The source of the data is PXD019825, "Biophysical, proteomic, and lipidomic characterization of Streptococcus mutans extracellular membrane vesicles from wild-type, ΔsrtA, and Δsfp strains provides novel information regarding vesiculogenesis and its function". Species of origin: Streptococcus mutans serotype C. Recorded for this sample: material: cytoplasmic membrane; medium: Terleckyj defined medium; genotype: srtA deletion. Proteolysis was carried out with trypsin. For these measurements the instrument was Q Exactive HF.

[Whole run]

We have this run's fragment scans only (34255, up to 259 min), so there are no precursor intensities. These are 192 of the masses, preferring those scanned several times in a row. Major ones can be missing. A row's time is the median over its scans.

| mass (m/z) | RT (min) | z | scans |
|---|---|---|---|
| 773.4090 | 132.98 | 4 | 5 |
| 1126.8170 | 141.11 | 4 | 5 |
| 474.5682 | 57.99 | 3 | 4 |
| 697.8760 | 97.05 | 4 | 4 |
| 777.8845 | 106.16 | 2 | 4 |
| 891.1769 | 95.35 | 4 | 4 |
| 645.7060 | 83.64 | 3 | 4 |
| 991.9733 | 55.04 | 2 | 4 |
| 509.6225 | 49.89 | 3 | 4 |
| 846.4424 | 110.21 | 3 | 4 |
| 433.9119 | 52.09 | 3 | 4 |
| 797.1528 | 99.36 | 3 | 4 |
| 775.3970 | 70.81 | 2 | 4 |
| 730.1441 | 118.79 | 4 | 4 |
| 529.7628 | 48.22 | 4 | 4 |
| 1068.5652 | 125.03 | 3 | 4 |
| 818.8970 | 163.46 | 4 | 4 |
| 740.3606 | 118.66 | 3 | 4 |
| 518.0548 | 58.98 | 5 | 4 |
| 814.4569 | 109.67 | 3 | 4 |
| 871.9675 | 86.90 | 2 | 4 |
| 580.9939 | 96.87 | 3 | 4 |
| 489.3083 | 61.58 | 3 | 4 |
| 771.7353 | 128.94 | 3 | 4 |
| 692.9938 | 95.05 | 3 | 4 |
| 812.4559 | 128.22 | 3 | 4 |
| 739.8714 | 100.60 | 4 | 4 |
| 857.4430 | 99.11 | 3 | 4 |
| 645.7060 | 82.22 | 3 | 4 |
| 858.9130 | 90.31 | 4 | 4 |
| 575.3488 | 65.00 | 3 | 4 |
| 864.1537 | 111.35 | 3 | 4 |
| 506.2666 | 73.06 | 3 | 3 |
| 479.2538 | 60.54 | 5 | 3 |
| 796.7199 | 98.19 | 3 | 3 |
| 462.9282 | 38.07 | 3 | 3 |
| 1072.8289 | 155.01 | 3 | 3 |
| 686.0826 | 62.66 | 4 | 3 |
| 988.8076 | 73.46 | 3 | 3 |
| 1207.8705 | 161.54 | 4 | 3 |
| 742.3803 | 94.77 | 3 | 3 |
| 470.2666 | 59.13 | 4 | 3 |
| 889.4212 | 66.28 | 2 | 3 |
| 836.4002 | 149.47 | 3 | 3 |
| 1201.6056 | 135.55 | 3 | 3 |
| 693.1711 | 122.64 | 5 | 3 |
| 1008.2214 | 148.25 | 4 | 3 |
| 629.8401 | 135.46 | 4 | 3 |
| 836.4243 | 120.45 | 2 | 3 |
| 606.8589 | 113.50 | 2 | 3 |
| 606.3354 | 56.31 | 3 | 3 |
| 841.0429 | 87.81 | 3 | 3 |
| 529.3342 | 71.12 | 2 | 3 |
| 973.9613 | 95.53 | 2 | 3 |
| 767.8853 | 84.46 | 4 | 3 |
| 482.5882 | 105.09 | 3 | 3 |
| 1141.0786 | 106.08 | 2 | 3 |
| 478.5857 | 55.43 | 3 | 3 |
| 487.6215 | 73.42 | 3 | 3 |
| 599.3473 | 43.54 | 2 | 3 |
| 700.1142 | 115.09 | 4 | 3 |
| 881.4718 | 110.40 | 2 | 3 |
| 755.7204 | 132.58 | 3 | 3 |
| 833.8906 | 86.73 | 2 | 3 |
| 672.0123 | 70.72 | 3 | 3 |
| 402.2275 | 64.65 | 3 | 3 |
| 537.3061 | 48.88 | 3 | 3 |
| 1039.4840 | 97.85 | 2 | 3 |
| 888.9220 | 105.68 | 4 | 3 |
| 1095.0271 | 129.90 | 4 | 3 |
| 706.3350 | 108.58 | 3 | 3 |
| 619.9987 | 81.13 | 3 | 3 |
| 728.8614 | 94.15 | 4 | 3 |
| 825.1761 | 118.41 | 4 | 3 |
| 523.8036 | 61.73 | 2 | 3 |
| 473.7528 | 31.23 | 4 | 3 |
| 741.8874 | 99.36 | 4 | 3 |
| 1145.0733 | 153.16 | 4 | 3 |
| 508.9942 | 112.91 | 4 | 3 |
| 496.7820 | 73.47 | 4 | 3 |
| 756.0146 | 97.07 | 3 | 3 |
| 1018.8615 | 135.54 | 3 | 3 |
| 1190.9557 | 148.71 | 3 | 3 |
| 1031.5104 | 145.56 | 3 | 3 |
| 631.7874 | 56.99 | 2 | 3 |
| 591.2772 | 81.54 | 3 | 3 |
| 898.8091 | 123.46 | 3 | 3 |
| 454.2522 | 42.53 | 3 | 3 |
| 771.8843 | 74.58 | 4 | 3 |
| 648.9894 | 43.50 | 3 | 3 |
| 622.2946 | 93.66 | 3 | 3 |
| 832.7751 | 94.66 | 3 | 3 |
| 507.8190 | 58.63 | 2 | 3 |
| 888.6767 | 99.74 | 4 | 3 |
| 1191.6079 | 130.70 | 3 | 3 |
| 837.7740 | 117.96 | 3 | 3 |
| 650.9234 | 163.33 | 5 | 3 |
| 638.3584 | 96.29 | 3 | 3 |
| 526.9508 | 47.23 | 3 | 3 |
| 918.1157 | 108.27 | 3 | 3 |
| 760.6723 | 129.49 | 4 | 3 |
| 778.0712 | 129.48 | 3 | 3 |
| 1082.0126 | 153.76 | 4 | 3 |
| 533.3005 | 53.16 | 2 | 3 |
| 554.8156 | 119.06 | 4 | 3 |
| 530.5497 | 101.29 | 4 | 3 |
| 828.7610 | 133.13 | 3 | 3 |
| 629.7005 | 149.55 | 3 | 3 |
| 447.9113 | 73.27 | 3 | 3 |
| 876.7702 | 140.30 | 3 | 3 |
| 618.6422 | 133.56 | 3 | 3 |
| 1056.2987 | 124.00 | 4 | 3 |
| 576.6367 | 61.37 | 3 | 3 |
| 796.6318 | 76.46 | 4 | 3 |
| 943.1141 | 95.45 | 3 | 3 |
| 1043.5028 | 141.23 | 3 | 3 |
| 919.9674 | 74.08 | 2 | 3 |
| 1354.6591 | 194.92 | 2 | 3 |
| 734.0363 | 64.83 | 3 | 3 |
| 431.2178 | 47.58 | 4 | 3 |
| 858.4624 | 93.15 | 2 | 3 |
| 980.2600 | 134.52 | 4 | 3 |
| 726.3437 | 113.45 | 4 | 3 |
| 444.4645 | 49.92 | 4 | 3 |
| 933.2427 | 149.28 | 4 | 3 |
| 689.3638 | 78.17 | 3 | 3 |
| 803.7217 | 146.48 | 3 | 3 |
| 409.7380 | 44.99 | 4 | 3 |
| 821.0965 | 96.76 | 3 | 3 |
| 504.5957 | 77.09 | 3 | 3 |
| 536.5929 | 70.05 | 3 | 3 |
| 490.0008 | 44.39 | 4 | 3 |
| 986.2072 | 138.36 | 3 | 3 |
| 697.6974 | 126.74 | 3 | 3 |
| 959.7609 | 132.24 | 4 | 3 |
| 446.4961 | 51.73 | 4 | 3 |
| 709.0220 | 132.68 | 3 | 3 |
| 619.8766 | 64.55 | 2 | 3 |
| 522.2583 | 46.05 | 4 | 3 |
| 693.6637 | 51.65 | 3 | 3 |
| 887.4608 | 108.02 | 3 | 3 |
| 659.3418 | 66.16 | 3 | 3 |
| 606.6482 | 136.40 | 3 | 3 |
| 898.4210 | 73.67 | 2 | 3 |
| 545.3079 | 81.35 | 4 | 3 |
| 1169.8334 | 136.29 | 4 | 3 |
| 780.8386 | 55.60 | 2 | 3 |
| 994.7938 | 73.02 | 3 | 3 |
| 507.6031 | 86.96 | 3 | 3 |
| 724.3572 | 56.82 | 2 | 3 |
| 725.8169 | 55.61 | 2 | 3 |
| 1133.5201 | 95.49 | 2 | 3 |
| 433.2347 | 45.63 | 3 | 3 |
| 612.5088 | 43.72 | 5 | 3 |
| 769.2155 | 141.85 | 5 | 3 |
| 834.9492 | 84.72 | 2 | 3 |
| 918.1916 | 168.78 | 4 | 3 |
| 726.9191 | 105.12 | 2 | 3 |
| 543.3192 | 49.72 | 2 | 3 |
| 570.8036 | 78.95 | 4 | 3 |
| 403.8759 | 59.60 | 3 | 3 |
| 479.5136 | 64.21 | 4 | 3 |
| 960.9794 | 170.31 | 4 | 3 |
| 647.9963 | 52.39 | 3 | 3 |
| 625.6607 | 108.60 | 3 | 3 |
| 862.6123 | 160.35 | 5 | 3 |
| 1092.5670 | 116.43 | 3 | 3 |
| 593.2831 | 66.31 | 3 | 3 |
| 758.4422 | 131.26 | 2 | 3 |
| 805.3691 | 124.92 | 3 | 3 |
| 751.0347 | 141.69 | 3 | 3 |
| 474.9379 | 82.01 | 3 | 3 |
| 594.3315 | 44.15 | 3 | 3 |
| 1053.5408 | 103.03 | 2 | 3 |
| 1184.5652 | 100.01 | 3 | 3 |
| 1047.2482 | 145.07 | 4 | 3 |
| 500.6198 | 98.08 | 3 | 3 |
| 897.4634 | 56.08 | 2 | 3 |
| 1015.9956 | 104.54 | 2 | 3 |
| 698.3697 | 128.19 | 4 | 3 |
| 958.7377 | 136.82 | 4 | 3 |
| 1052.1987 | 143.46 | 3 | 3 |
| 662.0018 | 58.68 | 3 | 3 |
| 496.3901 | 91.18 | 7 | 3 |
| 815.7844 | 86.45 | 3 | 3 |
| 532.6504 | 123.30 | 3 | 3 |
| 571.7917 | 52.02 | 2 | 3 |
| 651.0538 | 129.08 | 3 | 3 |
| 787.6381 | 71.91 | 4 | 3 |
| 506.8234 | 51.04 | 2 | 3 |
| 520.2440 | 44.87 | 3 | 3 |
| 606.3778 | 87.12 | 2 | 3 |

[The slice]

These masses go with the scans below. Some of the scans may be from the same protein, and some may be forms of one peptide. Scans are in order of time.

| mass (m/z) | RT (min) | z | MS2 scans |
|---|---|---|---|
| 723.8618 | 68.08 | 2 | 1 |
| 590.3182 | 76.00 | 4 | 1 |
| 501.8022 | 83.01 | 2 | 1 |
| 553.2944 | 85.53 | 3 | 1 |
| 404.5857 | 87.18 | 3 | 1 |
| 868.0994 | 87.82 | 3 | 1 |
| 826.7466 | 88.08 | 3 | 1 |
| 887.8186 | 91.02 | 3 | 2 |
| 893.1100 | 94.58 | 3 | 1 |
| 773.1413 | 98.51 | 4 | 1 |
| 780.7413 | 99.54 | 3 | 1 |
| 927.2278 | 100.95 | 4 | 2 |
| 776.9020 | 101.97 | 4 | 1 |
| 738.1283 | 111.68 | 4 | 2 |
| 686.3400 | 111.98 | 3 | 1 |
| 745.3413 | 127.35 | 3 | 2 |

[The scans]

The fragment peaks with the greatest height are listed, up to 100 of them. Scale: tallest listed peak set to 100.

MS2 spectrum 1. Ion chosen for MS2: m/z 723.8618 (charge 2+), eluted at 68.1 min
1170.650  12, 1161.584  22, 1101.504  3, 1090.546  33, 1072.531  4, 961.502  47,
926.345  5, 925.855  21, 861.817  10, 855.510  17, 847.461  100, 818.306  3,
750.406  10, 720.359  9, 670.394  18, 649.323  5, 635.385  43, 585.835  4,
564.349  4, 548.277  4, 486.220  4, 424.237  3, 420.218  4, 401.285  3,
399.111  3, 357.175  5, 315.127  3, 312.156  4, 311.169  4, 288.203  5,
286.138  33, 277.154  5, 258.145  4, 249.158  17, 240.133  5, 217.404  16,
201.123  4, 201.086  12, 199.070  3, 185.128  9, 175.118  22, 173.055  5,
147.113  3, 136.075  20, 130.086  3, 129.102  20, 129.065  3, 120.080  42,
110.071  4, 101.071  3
Annotation:
- 175.118: y1 +R
- 288.203: y2 +I
- 401.285: y3 +I
- 564.349: y4 +Y
- 635.385: y5 +A
- 750.406: y6 +D
- 847.461: y7 +P
- 424.237: y7++
- 961.502: y8 +N
- 1090.546: y9 +E
- 1161.584: y10 +A
- 173.055: b2 +GD
- 286.138: b3 +L
- 357.175: b4 +A
- 486.220: b5 +E
- 1072.531: y9-H2O
- 258.145: a3
- 185.128: internal LA
- 201.086: internal AE
- 249.158: internal YI-CO
- 277.154: internal YI
- 315.127: internal AEN
- 136.075: Y immonium
Possible sequences:
1. GDLAENPDAYIIR | 99%

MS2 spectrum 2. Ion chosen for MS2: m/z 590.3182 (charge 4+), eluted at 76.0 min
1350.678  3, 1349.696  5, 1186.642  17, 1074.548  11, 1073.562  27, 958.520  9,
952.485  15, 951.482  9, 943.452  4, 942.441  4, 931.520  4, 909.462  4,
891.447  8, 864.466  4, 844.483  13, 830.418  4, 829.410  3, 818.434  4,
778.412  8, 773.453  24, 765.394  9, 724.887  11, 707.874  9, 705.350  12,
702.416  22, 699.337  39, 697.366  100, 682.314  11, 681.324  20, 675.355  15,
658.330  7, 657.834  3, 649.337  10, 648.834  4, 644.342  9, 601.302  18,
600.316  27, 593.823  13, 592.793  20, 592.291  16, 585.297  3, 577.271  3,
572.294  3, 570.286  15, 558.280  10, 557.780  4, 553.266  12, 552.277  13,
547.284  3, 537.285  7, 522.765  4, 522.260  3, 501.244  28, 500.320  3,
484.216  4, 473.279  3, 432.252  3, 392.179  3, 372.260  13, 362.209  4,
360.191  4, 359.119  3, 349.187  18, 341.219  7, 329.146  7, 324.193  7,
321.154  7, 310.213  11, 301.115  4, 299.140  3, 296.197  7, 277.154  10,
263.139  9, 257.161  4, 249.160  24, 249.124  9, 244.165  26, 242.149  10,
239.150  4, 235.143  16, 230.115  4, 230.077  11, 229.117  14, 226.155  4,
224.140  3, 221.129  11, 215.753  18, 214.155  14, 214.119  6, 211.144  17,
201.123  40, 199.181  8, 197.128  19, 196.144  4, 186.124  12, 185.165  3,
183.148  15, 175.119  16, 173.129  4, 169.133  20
Annotation:
- 244.165: y2 +PK
- 372.260: y3 +K
- 500.320: y4 +Q
- 201.123: y5+++ +T
- 702.416: y6 +T
- 773.453: y7 +A
- 844.483: y8 +A
- 958.520: y9 +N
- 1073.562: y10 +D
- 537.285: y10++
- 1186.642: y11 +L
- 593.823: y11++
- 1349.696: y12 +Y
- 675.355: y12++
- 724.887: y13++ +V
- 242.149: b2 +QI
- 341.219: b3 +V
- 570.286: b5 +ND
- 699.337: b6 +E
- 909.462: b8 +PL
- 226.155: y2-H2O
- 224.140: b2-H2O
- 324.193: b3-NH3
- 552.277: b5-H2O
- 553.266: b5-NH3
- 681.324: b6-H2O
- 682.314: b6-NH3
- 891.447: b8-H2O
- 214.155: a2
- 301.115: internal DNA
- 310.213: internal PLV
- 329.146: internal VND
- 359.119: internal NDE
- 392.179: internal YLD
- 473.279: internal PLVY
Possible sequences:
1. QIVNDEPLVYLDNAATTQKPK at M+1 | 99%

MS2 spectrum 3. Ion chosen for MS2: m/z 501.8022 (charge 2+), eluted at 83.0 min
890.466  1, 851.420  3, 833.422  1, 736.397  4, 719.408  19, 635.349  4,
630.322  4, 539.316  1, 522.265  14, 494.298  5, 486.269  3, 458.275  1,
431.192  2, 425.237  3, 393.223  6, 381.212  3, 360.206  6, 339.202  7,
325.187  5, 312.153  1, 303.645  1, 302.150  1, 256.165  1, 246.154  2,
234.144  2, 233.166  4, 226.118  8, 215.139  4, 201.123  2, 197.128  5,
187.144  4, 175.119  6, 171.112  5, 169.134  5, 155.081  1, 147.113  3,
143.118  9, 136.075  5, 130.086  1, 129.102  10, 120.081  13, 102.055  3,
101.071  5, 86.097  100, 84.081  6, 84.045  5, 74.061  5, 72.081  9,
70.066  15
Annotation:
- 147.113: y1 +K
- 234.144: y2 +S
- 381.212: y3 +F
- 494.298: y4 +L
- 719.408: y6 +PQ
- 360.206: y6++
- 171.112: b2 +GL
- 129.102: y1-H2O
- 130.086: y1-NH3
- 143.118: a2
- 226.118: internal PQ
- 339.202: internal IPQ
- 486.269: internal PQLF
- 70.066: P immonium
- 84.045: Q-NH3 immonium
- 84.081: K-NH3 immonium
- 86.097: L/I immonium
- 101.071: Q immonium
- 120.081: F immonium
Possible sequences:
1. GLIPQLFSK | 99%

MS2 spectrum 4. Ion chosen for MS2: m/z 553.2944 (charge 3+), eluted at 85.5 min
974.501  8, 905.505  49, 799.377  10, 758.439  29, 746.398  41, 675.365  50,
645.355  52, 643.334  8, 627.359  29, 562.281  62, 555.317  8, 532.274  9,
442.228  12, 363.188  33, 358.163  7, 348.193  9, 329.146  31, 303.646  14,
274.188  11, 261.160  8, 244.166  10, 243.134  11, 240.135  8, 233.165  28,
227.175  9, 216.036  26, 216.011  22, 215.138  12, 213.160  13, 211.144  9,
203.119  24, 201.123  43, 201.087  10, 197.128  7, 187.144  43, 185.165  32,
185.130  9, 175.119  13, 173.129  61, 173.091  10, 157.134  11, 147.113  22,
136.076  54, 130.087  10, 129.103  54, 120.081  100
Annotation:
- 147.113: y1 +K
- 363.188: y3 +SE
- 562.281: y5 +AQ
- 675.365: y6 +I
- 746.398: y7 +A
- 974.501: y9 +DL
- 201.087: b2 +AE
- 329.146: b3 +Q
- 442.228: b4 +L
- 555.317: b5 +L
- 799.377: b7 +ED
- 129.103: y1-H2O
- 130.087: y1-NH3
- 173.091: a2
- 358.163: internal LED
Possible sequences:
1. AEQLLEDLAIAQSEK | 99%

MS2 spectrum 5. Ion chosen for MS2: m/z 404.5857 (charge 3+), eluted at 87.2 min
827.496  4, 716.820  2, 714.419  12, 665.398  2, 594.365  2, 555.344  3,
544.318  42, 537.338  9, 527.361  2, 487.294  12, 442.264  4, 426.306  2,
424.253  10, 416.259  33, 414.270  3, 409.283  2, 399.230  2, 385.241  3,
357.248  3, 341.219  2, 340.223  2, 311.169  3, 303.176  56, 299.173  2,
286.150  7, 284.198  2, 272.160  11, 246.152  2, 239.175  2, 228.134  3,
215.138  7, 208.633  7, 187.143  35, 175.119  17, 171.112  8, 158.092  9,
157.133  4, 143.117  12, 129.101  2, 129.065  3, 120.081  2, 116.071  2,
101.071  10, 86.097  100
Annotation:
- 175.119: y1 +R
- 246.152: y2 +A
- 303.176: y3 +G
- 416.259: y4 +I
- 208.633: y4++
- 487.294: y5 +A
- 544.318: y6 +G
- 714.419: y8 +GL
- 827.496: y9 +I
- 215.138: b2 +TL
- 272.160: b3 +G
- 385.241: b4 +I
- 555.344: b6 +IG
- 158.092: y1-NH3
- 286.150: y3-NH3
- 399.230: y4-NH3
- 537.338: b6-H2O
- 187.143: a2
- 357.248: a4
- 101.071: internal GA-CO
- 129.065: internal GA
- 143.117: internal LG-CO
- 171.112: internal LG
- 228.134: internal GLG
- 341.219: internal GIIG
- 86.097: L/I immonium
Possible sequences:
1. TLGIIGLGAIGAR | 99%

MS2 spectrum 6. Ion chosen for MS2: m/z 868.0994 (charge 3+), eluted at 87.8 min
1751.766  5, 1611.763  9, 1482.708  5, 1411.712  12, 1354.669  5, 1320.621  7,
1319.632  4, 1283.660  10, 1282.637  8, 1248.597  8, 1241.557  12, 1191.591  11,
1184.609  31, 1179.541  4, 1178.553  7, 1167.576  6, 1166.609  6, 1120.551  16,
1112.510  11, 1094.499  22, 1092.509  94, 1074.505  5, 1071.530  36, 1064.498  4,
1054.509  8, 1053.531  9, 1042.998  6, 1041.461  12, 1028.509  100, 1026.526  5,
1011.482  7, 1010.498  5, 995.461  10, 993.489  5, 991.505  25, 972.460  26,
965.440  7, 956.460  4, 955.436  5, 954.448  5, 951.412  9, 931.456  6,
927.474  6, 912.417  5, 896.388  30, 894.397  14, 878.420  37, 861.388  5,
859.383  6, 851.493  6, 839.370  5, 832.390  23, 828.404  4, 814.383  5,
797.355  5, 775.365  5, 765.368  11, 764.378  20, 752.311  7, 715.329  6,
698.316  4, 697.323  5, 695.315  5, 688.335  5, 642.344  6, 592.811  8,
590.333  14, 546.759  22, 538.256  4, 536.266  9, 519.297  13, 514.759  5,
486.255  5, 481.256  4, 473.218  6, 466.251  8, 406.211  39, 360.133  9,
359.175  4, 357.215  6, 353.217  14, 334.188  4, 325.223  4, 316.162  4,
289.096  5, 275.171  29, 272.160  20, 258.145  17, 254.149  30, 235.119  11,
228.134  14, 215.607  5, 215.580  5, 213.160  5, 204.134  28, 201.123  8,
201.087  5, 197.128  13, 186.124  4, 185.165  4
Annotation:
- 204.134: y2 +GK
- 275.171: y3 +A
- 406.211: y4 +M
- 519.297: y5 +I
- 590.333: y6 +A
- 764.378: y7 +C[Propionamide]
- 878.420: y8 +N
- 991.505: y9 +L
- 1120.551: y10 +E
- 1191.591: y11 +A
- 1320.621: y12 +E
- 1751.766: y17
- 1042.998: y20++ +PHV
- 272.160: b3 +GIT
- 1282.637: b13
- 1482.708: b15 +EA
- 1611.763: b16 +E
- 186.124: y2-H2O
- 258.145: y3-NH3
- 861.388: y8-NH3
- 839.370: y16-NH3++
- 254.149: b3-H2O
- 353.217: b4-H2O
- 334.188: internal PHV
- 359.175: internal C[Propionamide]AI
- 360.133: internal NC[Propionamide]A
- 473.218: internal LNC[Propionamide]A
- 481.256: internal VFPH
Possible sequences:
1. GITVFPHVGGSTEEAELNC[Propionamide]AIMAGK | 90%

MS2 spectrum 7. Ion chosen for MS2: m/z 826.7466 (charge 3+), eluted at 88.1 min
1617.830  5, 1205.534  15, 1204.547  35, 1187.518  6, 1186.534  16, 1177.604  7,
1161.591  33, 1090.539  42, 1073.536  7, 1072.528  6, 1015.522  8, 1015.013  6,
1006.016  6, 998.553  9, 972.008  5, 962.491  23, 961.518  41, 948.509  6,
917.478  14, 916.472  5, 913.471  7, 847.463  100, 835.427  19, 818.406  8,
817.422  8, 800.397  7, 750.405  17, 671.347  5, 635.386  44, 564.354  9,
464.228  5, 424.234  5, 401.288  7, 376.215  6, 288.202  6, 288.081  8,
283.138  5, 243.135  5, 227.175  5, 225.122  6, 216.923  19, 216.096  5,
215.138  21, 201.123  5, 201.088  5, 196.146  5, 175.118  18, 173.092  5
Against scan 1, this peptide measures about 1031.51 Da heavier. Recurring here: scan 1's y4, y5, y6, y7, y7++, y8, y9 and y10. Moved by the same mass: that scan's b2 to 1204.547 (b11 here).
Annotation:
- 175.118: y1 +R
- 288.202: y2 +I
- 401.288: y3 +I
- 564.354: y4 +Y
- 635.386: y5 +A
- 750.405: y6 +D
- 847.463: y7 +P
- 424.234: y7++
- 961.518: y8 +N
- 1090.539: y9 +E
- 1161.591: y10 +A
- 243.135: b2 +EL
- 818.406: b7
- 917.478: b8 +V
- 1204.547: b11 +DGD
- 1072.528: y9-H2O
- 1073.536: y9-NH3
- 225.122: b2-H2O
- 671.347: b6-H2O
- 800.397: b7-H2O
- 1186.534: b11-H2O
- 1187.518: b11-NH3
- 215.138: a2
- 173.092: internal AE-CO
- 201.088: internal AE
- 227.175: internal II
- 288.081: internal DGD
Possible sequences:
1. ELGNKFQ[Deamidated]VDGDLAENPDAYIIR | 70%
2. ELGN[Deamidated]KFQVDGDLAENPDAYIIR | 25%

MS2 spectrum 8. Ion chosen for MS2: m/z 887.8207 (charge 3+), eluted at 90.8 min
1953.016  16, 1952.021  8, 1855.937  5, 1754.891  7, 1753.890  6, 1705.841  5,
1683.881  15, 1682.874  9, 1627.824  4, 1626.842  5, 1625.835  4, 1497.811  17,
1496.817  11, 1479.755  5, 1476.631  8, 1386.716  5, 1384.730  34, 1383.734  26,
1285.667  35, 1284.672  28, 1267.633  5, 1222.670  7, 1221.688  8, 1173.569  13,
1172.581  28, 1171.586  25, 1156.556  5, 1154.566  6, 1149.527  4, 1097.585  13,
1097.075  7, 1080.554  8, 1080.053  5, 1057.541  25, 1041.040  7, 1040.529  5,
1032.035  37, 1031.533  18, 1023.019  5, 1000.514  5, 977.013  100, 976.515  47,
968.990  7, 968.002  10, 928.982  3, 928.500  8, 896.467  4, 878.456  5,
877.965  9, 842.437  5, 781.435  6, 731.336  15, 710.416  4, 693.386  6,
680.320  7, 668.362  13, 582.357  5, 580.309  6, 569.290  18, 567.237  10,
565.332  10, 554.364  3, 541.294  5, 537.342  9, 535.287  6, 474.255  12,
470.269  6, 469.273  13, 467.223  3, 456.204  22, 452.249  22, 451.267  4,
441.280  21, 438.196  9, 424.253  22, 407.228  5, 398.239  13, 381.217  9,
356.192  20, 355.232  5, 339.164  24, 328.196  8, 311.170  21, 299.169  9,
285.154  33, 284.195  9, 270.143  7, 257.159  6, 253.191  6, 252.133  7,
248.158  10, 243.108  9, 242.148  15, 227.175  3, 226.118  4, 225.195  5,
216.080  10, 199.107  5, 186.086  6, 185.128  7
Annotation:
- 248.158: y2 +TK
- 474.255: y4 +PE
- 731.336: y6 +PC[Carbamidomethyl]
- 1000.514: y8 +LR
- 1057.541: y9 +G
- 1171.586: y10 +N
- 1284.672: y11 +I
- 1383.734: y12 +V
- 1496.817: y13 +I
- 1682.874: y15 +GE
- 1952.021: y18 +PTA
- 976.515: y18++
- 1040.529: y19++ +Q
- 1097.075: y20++ +L
- 185.128: b2 +LA
- 299.169: b3 +N
- 356.192: b4 +G
- 469.273: b5 +L
- 582.357: b6 +L
- 710.416: b7 +Q
- 1154.566: y10-NH3
- 1267.633: y11-NH3
- 968.002: y18-NH3++
- 1031.533: y19-H2O++
- 1032.035: y19-NH3++
- 339.164: b4-NH3
- 451.267: b5-H2O
- 452.249: b5-NH3
- 565.332: b6-NH3
- 693.386: b7-NH3
- 328.196: a4
- 441.280: a5
- 554.364: a6
- 243.108: internal ANG
- 252.133: internal PTA-H2O
- 270.143: internal PTA
- 284.195: internal GLL
- 285.154: internal NGL
- 355.232: internal LLQ
- 398.239: internal NGLL
- 456.204: internal PTAGE
- 569.290: internal PTAGEI
- 977.013: y18++ isotope
- 1041.040: y19++ isotope
- 1097.585: y20++ isotope
- 1172.581: y10 isotope
- 1285.667: y11 isotope
- 1384.730: y12 isotope
- 1497.811: y13 isotope
- 1683.881: y15 isotope
- 1953.016: y18 isotope
Possible sequences:
1. LANGLLQPTAGEIVINGLRPC[Carbamidomethyl]PETK | 99%

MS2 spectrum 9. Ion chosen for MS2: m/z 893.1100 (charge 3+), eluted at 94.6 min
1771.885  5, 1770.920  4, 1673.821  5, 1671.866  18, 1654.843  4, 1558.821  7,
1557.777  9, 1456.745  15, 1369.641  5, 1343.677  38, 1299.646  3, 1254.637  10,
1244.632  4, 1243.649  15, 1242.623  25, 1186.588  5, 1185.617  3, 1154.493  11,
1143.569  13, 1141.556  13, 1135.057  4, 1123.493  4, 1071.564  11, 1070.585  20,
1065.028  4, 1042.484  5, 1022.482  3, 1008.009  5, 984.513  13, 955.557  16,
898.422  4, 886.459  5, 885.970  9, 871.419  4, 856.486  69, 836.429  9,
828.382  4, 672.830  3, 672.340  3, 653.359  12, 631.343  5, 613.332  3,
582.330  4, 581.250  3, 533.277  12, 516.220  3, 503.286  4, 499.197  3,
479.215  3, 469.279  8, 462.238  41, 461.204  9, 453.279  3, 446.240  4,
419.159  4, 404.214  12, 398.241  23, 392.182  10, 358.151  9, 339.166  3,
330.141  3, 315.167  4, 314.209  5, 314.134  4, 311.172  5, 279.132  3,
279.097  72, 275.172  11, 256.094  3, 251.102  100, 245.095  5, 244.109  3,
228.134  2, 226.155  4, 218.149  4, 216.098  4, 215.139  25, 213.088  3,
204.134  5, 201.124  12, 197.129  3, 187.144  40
Annotation:
- 204.134: y2 +GK
- 275.172: y3 +A
- 404.214: y4 +E
- 503.286: y5 +V
- 631.343: y6 +Q
- 856.486: y8 +PK
- 955.557: y9 +V
- 1070.585: y10 +D
- 1185.617: y11 +D
- 1242.623: y12 +G
- 1343.677: y13 +T
- 672.340: y13++
- 1456.745: y14 +L
- 1671.866: y16 +NT
- 836.429: y16++
- 1770.920: y17 +V
- 885.970: y17++
- 1143.569: y22++
- 279.097: b2 +DY
- 392.182: b3 +I
- 479.215: b4 +S
- 613.332: y6-H2O
- 469.279: y9-H2O++
- 1654.843: y16-NH3
- 1135.057: y22-NH3++
- 461.204: b4-H2O
- 251.102: a2
- 187.144: internal TL-CO
- 197.129: internal VP
- 201.124: internal IS
- 215.139: internal TL
- 216.098: internal NT
- 226.155: internal PK
- 228.134: internal QV
- 244.109: internal GW
- 315.167: internal VNT
- 330.141: internal SANG
- 358.151: internal NGW
- 453.279: internal VPKQ
- 653.359: internal PKQVEA
Possible sequences:
1. DYISANGWVNTLTGDDVPKQVEAGK | 99%

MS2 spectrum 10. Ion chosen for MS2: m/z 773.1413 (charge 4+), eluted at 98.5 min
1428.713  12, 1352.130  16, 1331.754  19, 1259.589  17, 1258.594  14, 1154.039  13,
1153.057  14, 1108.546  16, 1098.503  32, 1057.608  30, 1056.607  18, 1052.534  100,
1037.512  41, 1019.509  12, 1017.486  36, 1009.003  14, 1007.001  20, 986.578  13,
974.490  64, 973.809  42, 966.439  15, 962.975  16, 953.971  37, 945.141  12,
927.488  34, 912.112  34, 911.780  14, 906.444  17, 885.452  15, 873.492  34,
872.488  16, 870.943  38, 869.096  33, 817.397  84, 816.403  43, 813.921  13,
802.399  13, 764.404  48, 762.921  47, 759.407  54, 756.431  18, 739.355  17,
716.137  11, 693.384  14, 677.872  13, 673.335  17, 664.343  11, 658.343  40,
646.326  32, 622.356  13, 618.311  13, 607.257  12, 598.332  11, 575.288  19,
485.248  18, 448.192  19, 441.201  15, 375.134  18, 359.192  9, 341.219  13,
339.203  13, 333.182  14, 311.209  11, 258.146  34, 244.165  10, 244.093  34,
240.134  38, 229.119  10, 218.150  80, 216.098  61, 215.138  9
Annotation:
- 816.403: y7
- 1052.534: y9 +HV
- 869.096: y22+++
- 485.248: b4
- 598.332: b5 +L
- 673.335: b11++
- 962.975: b16++
- 1019.509: b17++ +I
- 359.192: y3-H2O
- 762.921: y13-H2O++
- 1352.130: y23-NH3++
- 664.343: b11-H2O++
- 953.971: b16-H2O++
Possible sequences:
1. RVNDLKDIFEN[Deamidated]SDYITIHVPLNDETK | 55%
2. anything else | 45%

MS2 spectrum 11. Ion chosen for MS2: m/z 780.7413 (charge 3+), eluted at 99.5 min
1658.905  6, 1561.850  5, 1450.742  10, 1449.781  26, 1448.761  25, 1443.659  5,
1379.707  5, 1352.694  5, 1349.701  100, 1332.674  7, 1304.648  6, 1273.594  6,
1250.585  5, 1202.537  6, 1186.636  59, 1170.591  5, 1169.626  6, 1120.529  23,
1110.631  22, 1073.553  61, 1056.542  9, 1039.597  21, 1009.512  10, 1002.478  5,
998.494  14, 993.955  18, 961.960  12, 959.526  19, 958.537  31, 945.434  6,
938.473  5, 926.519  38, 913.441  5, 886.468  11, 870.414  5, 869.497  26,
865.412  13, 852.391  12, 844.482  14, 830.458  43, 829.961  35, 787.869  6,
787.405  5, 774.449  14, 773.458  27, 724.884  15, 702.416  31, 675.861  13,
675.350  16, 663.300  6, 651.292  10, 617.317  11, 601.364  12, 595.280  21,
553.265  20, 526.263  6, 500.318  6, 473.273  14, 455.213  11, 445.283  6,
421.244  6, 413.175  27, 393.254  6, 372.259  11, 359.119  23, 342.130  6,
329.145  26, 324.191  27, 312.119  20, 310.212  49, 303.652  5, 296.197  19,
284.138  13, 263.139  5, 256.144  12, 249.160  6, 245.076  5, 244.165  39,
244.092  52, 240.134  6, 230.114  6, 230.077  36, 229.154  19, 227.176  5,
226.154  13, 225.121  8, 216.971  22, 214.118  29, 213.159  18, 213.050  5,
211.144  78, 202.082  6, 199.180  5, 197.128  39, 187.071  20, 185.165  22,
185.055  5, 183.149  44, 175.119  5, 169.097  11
Annotation:
- 244.165: y2 +PK
- 372.259: y3 +K
- 500.318: y4 +Q
- 601.364: y5 +T
- 702.416: y6 +T
- 773.458: y7 +A
- 844.482: y8 +A
- 958.537: y9 +N
- 1073.553: y10 +D
- 1186.636: y11 +L
- 1349.701: y12 +Y
- 675.350: y12++
- 1448.761: y13 +V
- 724.884: y13++
- 1561.850: y14 +L
- 1658.905: y15 +P
- 829.961: y15++
- 225.121: b2 +[Gln->pyro-Glu]-QI
- 324.191: b3 +V
- 553.265: b5 +ND
- 226.154: y2-H2O
- 1056.542: y10-NH3
- 1169.626: y11-NH3
- 1332.674: y12-NH3
- 197.128: a2
- 296.197: a3
- 310.212: internal PLV
- 329.145: internal VND
- 342.130: internal DEP
- 359.119: internal NDE
- 455.213: internal DEPL
- 473.273: internal PLVY
- 830.458: y15++ isotope
Possible sequences:
1. [Gln->pyro-Glu]-QIVNDEPLVYLDNAATTQKPK | 99%

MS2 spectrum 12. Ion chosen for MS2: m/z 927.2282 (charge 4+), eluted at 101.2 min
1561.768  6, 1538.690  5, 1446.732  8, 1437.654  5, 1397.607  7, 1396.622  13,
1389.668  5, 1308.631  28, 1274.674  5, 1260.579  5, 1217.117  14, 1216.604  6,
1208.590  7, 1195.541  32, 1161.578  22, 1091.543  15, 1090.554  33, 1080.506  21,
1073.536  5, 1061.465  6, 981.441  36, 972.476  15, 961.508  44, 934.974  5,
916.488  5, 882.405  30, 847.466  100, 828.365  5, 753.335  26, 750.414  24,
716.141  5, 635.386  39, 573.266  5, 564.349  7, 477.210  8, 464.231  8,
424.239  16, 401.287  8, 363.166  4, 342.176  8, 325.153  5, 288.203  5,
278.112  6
Against scan 1, the neutral mass is about 2259.17 Da heavier. Shared peaks include scan 1's y4, y5, y6, y7, y7++, y8, y9 and y10.
Annotation:
- 288.203: y2 +IR
- 401.287: y3 +I
- 564.349: y4 +Y
- 635.386: y5 +A
- 750.414: y6 +D
- 847.466: y7 +P
- 424.239: y7++
- 961.508: y8 +N
- 1090.554: y9 +E
- 1161.578: y10 +A
- 1274.674: y11 +L
- 1446.732: y13 +GD
- 363.166: b3 +TFN
- 477.210: b4 +N
- 1216.604: b22++
- 1073.536: y9-NH3
- 573.266: b5-NH3
- 342.176: internal NNI
Possible sequences:
1. TFNNINQVGLKELGNKFQVDGDLAENPDAYIIR | 90%

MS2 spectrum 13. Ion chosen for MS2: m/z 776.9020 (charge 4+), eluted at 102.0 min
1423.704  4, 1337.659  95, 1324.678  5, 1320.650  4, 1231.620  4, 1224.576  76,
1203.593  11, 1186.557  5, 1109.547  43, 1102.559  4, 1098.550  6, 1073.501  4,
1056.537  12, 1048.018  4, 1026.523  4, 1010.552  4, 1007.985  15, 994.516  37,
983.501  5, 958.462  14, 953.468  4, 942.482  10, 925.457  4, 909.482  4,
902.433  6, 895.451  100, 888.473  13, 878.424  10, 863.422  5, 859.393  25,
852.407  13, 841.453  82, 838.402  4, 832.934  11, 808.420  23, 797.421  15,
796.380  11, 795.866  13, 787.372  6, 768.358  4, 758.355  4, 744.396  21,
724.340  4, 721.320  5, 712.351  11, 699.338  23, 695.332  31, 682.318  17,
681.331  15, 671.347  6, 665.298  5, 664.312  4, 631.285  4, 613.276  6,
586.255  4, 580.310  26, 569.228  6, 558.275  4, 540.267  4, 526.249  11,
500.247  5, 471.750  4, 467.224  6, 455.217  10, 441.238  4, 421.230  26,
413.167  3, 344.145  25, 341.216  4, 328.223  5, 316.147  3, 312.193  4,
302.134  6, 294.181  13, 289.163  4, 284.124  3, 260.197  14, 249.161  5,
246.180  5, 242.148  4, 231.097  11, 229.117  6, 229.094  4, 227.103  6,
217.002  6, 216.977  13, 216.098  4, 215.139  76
Annotation: no assignments
Possible sequences: unassigned

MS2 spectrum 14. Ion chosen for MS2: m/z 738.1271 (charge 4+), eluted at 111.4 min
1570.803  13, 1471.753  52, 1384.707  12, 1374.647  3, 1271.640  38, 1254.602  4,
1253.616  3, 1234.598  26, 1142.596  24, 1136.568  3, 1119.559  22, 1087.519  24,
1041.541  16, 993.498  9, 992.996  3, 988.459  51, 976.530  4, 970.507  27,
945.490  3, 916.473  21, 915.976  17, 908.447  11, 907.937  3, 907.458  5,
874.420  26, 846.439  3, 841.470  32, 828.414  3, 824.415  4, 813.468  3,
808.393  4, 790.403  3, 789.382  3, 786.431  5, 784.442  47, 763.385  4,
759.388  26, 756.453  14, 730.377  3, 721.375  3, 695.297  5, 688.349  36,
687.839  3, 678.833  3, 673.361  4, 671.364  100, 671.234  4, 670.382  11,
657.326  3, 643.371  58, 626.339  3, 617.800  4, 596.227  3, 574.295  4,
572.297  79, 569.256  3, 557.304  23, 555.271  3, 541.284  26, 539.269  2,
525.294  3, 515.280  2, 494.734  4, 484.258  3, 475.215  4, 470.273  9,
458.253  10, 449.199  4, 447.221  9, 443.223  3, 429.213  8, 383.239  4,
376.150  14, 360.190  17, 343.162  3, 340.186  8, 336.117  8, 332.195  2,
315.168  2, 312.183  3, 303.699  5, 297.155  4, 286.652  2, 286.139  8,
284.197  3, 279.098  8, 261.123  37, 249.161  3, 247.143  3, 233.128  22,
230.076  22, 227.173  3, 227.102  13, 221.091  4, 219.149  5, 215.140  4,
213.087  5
Annotation:
- 383.239: y3 +HVK
- 470.273: y4 +S
- 557.304: y5 +S
- 670.382: y6 +I
- 970.507: y8 +WN
- 1041.541: y9 +A
- 1142.596: y10 +T
- 1271.640: y11 +E
- 1384.707: y12 +I
- 1471.753: y13 +S
- 1570.803: y14 +V
- 915.976: y16++ +PY
- 458.253: b4
- 572.297: b5 +N
- 286.652: b5++
- 671.364: b6 +V
- 784.442: b7 +L
- 841.470: b8 +G
- 1119.559: b10 +YD
- 1253.616: y11-H2O
- 1254.602: y11-NH3
- 907.458: y16-NH3++
- 555.271: b5-NH3
- 643.371: a6
- 756.453: a7
- 213.087: internal DP
- 221.091: internal GY
- 233.128: internal PY-CO
- 261.123: internal PY
- 279.098: internal YD
- 297.155: internal NIS-H2O
- 315.168: internal NIS
- 336.117: internal GYD
- 360.190: internal PYV
- 376.150: internal YDP
- 447.221: internal PYVS
- 449.199: internal LGYD
- 475.215: internal DPYV
- 916.473: y16++ isotope
Possible sequences:
1. RLGMNVLGYDPYVSIETAWNISSHVK | 99%
Likely co-fragmented peptide: NDPELGKYWASLGDGIFVNDAFGTAHR, charge 4, m/z 738.36; its peaks: b2 230.076, y4 484.258, y5 541.284, b5 569.256, y6 688.349, y7 759.388, y8 874.420, y9 988.459, y10 1087.519, y11 1234.598

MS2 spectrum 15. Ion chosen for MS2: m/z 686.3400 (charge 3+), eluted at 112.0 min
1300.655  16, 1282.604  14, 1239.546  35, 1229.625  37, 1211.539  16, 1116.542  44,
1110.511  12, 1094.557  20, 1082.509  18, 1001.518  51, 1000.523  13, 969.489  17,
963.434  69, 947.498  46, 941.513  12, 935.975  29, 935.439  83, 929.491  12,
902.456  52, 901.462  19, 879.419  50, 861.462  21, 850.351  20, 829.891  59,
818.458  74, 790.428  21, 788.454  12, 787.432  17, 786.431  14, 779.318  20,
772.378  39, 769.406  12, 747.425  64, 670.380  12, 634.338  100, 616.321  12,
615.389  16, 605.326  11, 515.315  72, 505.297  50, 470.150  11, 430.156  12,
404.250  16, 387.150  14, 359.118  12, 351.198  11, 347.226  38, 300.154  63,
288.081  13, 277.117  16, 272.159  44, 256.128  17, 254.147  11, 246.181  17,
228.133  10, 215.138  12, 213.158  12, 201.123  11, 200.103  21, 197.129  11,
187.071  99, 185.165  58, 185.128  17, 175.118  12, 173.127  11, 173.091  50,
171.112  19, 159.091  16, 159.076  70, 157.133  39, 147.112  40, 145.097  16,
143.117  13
Annotation:
- 147.112: y1 +K
- 246.181: y2 +V
- 347.226: y3 +T
- 404.250: y4 +G
- 505.297: y5 +T
- 634.338: y6 +E
- 747.425: y7 +L
- 818.458: y8 +A
- 947.498: y9 +E
- 1094.557: y10 +F
- 772.378: y14++
- 829.891: y15++ +D
- 879.419: y16++ +V
- 935.975: y17++ +L
- 187.071: b2 +GE
- 300.154: b3 +L
- 779.318: b7
- 850.351: b8 +A
- 963.434: b9 +L
- 1110.511: b10 +F
- 1239.546: b11 +E
- 616.321: y6-H2O
- 929.491: y9-H2O
- 159.076: a2
- 272.159: a3
- 935.439: a9
- 1082.509: a10
- 157.133: internal AL-CO
- 173.127: internal TV-CO
- 185.128: internal AL
- 185.165: internal LV-CO
- 201.123: internal TV
- 213.158: internal LV
- 277.117: internal FE
Possible sequences:
1. GELVDNEALFEALETGTVK + a sodium ion in place of a proton (+21.982 Da) (site open) | 90%

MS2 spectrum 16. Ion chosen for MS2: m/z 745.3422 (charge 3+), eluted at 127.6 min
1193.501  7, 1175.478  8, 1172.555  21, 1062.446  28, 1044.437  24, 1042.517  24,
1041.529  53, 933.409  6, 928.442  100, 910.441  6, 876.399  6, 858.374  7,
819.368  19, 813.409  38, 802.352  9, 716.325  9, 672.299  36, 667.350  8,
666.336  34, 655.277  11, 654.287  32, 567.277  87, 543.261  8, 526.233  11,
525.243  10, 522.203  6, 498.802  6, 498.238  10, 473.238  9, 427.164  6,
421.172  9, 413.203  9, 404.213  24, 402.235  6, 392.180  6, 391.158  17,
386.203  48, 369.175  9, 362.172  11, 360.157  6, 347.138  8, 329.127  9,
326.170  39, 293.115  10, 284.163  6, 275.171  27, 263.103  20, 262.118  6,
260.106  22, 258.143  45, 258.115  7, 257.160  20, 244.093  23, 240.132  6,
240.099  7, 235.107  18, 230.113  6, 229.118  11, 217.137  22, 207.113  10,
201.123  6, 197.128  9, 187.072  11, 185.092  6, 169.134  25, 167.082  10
Annotation:
- 275.171: y2 +QK
- 404.213: y3 +E
- 567.277: y4 +Y
- 666.336: y5 +V
- 813.409: y6 +F
- 928.442: y7 +D
- 1041.529: y8 +I
- 1172.555: y9 +M
- 260.106: b2 +QM
- 347.138: b3 +S
- 543.261: b5 +PV
- 672.299: b6 +E
- 819.368: b7 +F
- 876.399: b8 +G
- 933.409: b9 +G
- 1062.446: b10 +E
- 1193.501: b11 +M
- 257.160: y2-H2O
- 258.143: y2-NH3
- 386.203: y3-H2O
- 910.441: y7-H2O
- 329.127: b3-H2O
- 427.164: b4-NH3
- 525.243: b5-H2O
- 526.233: b5-NH3
- 654.287: b6-H2O
- 655.277: b6-NH3
- 802.352: b7-NH3
- 858.374: b8-H2O
- 1044.437: b10-H2O
- 1175.478: b11-H2O
- 167.082: internal SP-H2O
- 169.134: internal PV-CO
- 185.092: internal SP
- 187.072: internal GE
- 197.128: internal PV
- 201.123: internal VE-CO
- 229.118: internal VE
- 235.107: internal DF-CO
- 244.093: internal GGE
- 262.118: internal FGG
- 263.103: internal DF
- 293.115: internal YE
- 326.170: internal PVE
- 360.157: internal MID
- 362.172: internal DFV
- 391.158: internal EFGG
- 392.180: internal VYE
- 413.203: internal SPVE
- 421.172: internal YEQ
- 473.238: internal PVEF
Possible sequences:
1. QMSPVEFGGEMIDFVYEQK | 99%

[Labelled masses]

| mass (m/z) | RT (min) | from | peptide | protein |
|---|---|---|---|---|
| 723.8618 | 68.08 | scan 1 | GDLAENPDAYIIR | D-3-phosphoglycerate dehydrogenase (A0AAX1K2S6) |
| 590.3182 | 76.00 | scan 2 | QIVNDEPLVYLDNAATTQKPK at M+1 | Cysteine desulfurase (A0AAX1K0X7) |
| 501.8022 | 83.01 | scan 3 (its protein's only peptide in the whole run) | GLIPQLFSK | CPBP family intramembrane metalloprotease (A0AAX1K2K3) (rests on one peptide) |
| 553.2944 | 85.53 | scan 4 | AEQLLEDLAIAQSEK | ABC transporter ATP-binding protein (A0AAX1K3Q0) |
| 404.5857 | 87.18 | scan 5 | TLGIIGLGAIGAR | D-3-phosphoglycerate dehydrogenase (A0AAX1K2S6) |
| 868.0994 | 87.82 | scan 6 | GITVFPHVGGSTEEAELNC[Propionamide]AIMAGK | D-3-phosphoglycerate dehydrogenase (A0AAX1K2S6) |
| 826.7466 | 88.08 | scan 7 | ELGNKFQ[Deamidated]VDGDLAENPDAYIIR (site uncertain) | D-3-phosphoglycerate dehydrogenase (A0AAX1K2S6) |
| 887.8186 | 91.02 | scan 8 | LANGLLQPTAGEIVINGLRPC[Carbamidomethyl]PETK | ABC transporter ATP-binding protein (A0AAX1K3Q0) |
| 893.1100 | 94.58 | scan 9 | DYISANGWVNTLTGDDVPKQVEAGK | D-3-phosphoglycerate dehydrogenase (A0AAX1K2S6) |
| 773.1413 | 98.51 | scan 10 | RVNDLKDIFEN[Deamidated]SDYITIHVPLNDETK (uncertain) | D-3-phosphoglycerate dehydrogenase (A0AAX1K2S6), if the peptide is right |
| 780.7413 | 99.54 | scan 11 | [Gln->pyro-Glu]-QIVNDEPLVYLDNAATTQKPK | Cysteine desulfurase (A0AAX1K0X7) |
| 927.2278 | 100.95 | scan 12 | TFNNINQVGLKELGNKFQVDGDLAENPDAYIIR | D-3-phosphoglycerate dehydrogenase (A0AAX1K2S6) |
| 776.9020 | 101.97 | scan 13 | unassigned | - |
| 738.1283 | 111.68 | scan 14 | RLGMNVLGYDPYVSIETAWNISSHVK | D-3-phosphoglycerate dehydrogenase (A0AAX1K2S6) |
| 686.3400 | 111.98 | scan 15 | GELVDNEALFEALETGTVK, carrying a sodium ion in place of a proton (+21.982 Da) at an undetermined site | D-3-phosphoglycerate dehydrogenase (A0AAX1K2S6) |
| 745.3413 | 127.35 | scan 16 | QMSPVEFGGEMIDFVYEQK | Cysteine desulfurase (A0AAX1K0X7) |

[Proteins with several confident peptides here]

- Scans 1, 5, 6, 7, 9, 12, 14 and 15: 8 peptides of D-3-phosphoglycerate dehydrogenase (IGS65_000500, A0AAX1K2S6). These scans cover residues 7-39, 102-126, 138-150, 157-182, 231-249 and 265-289 of its 393 residues. Scan 10 may belong here too.
- Scans 2, 11 and 16: 2 peptides of Cysteine desulfurase (IGS65_006575, A0AAX1K0X7). These scans cover residues 17-37 and 243-261 of its 409 residues.
- Scans 4 and 8: 2 peptides of ABC transporter ATP-binding protein (IGS65_002335, A0AAX1K3Q0). These scans cover residues 52-76 and 113-127 of its 235 residues.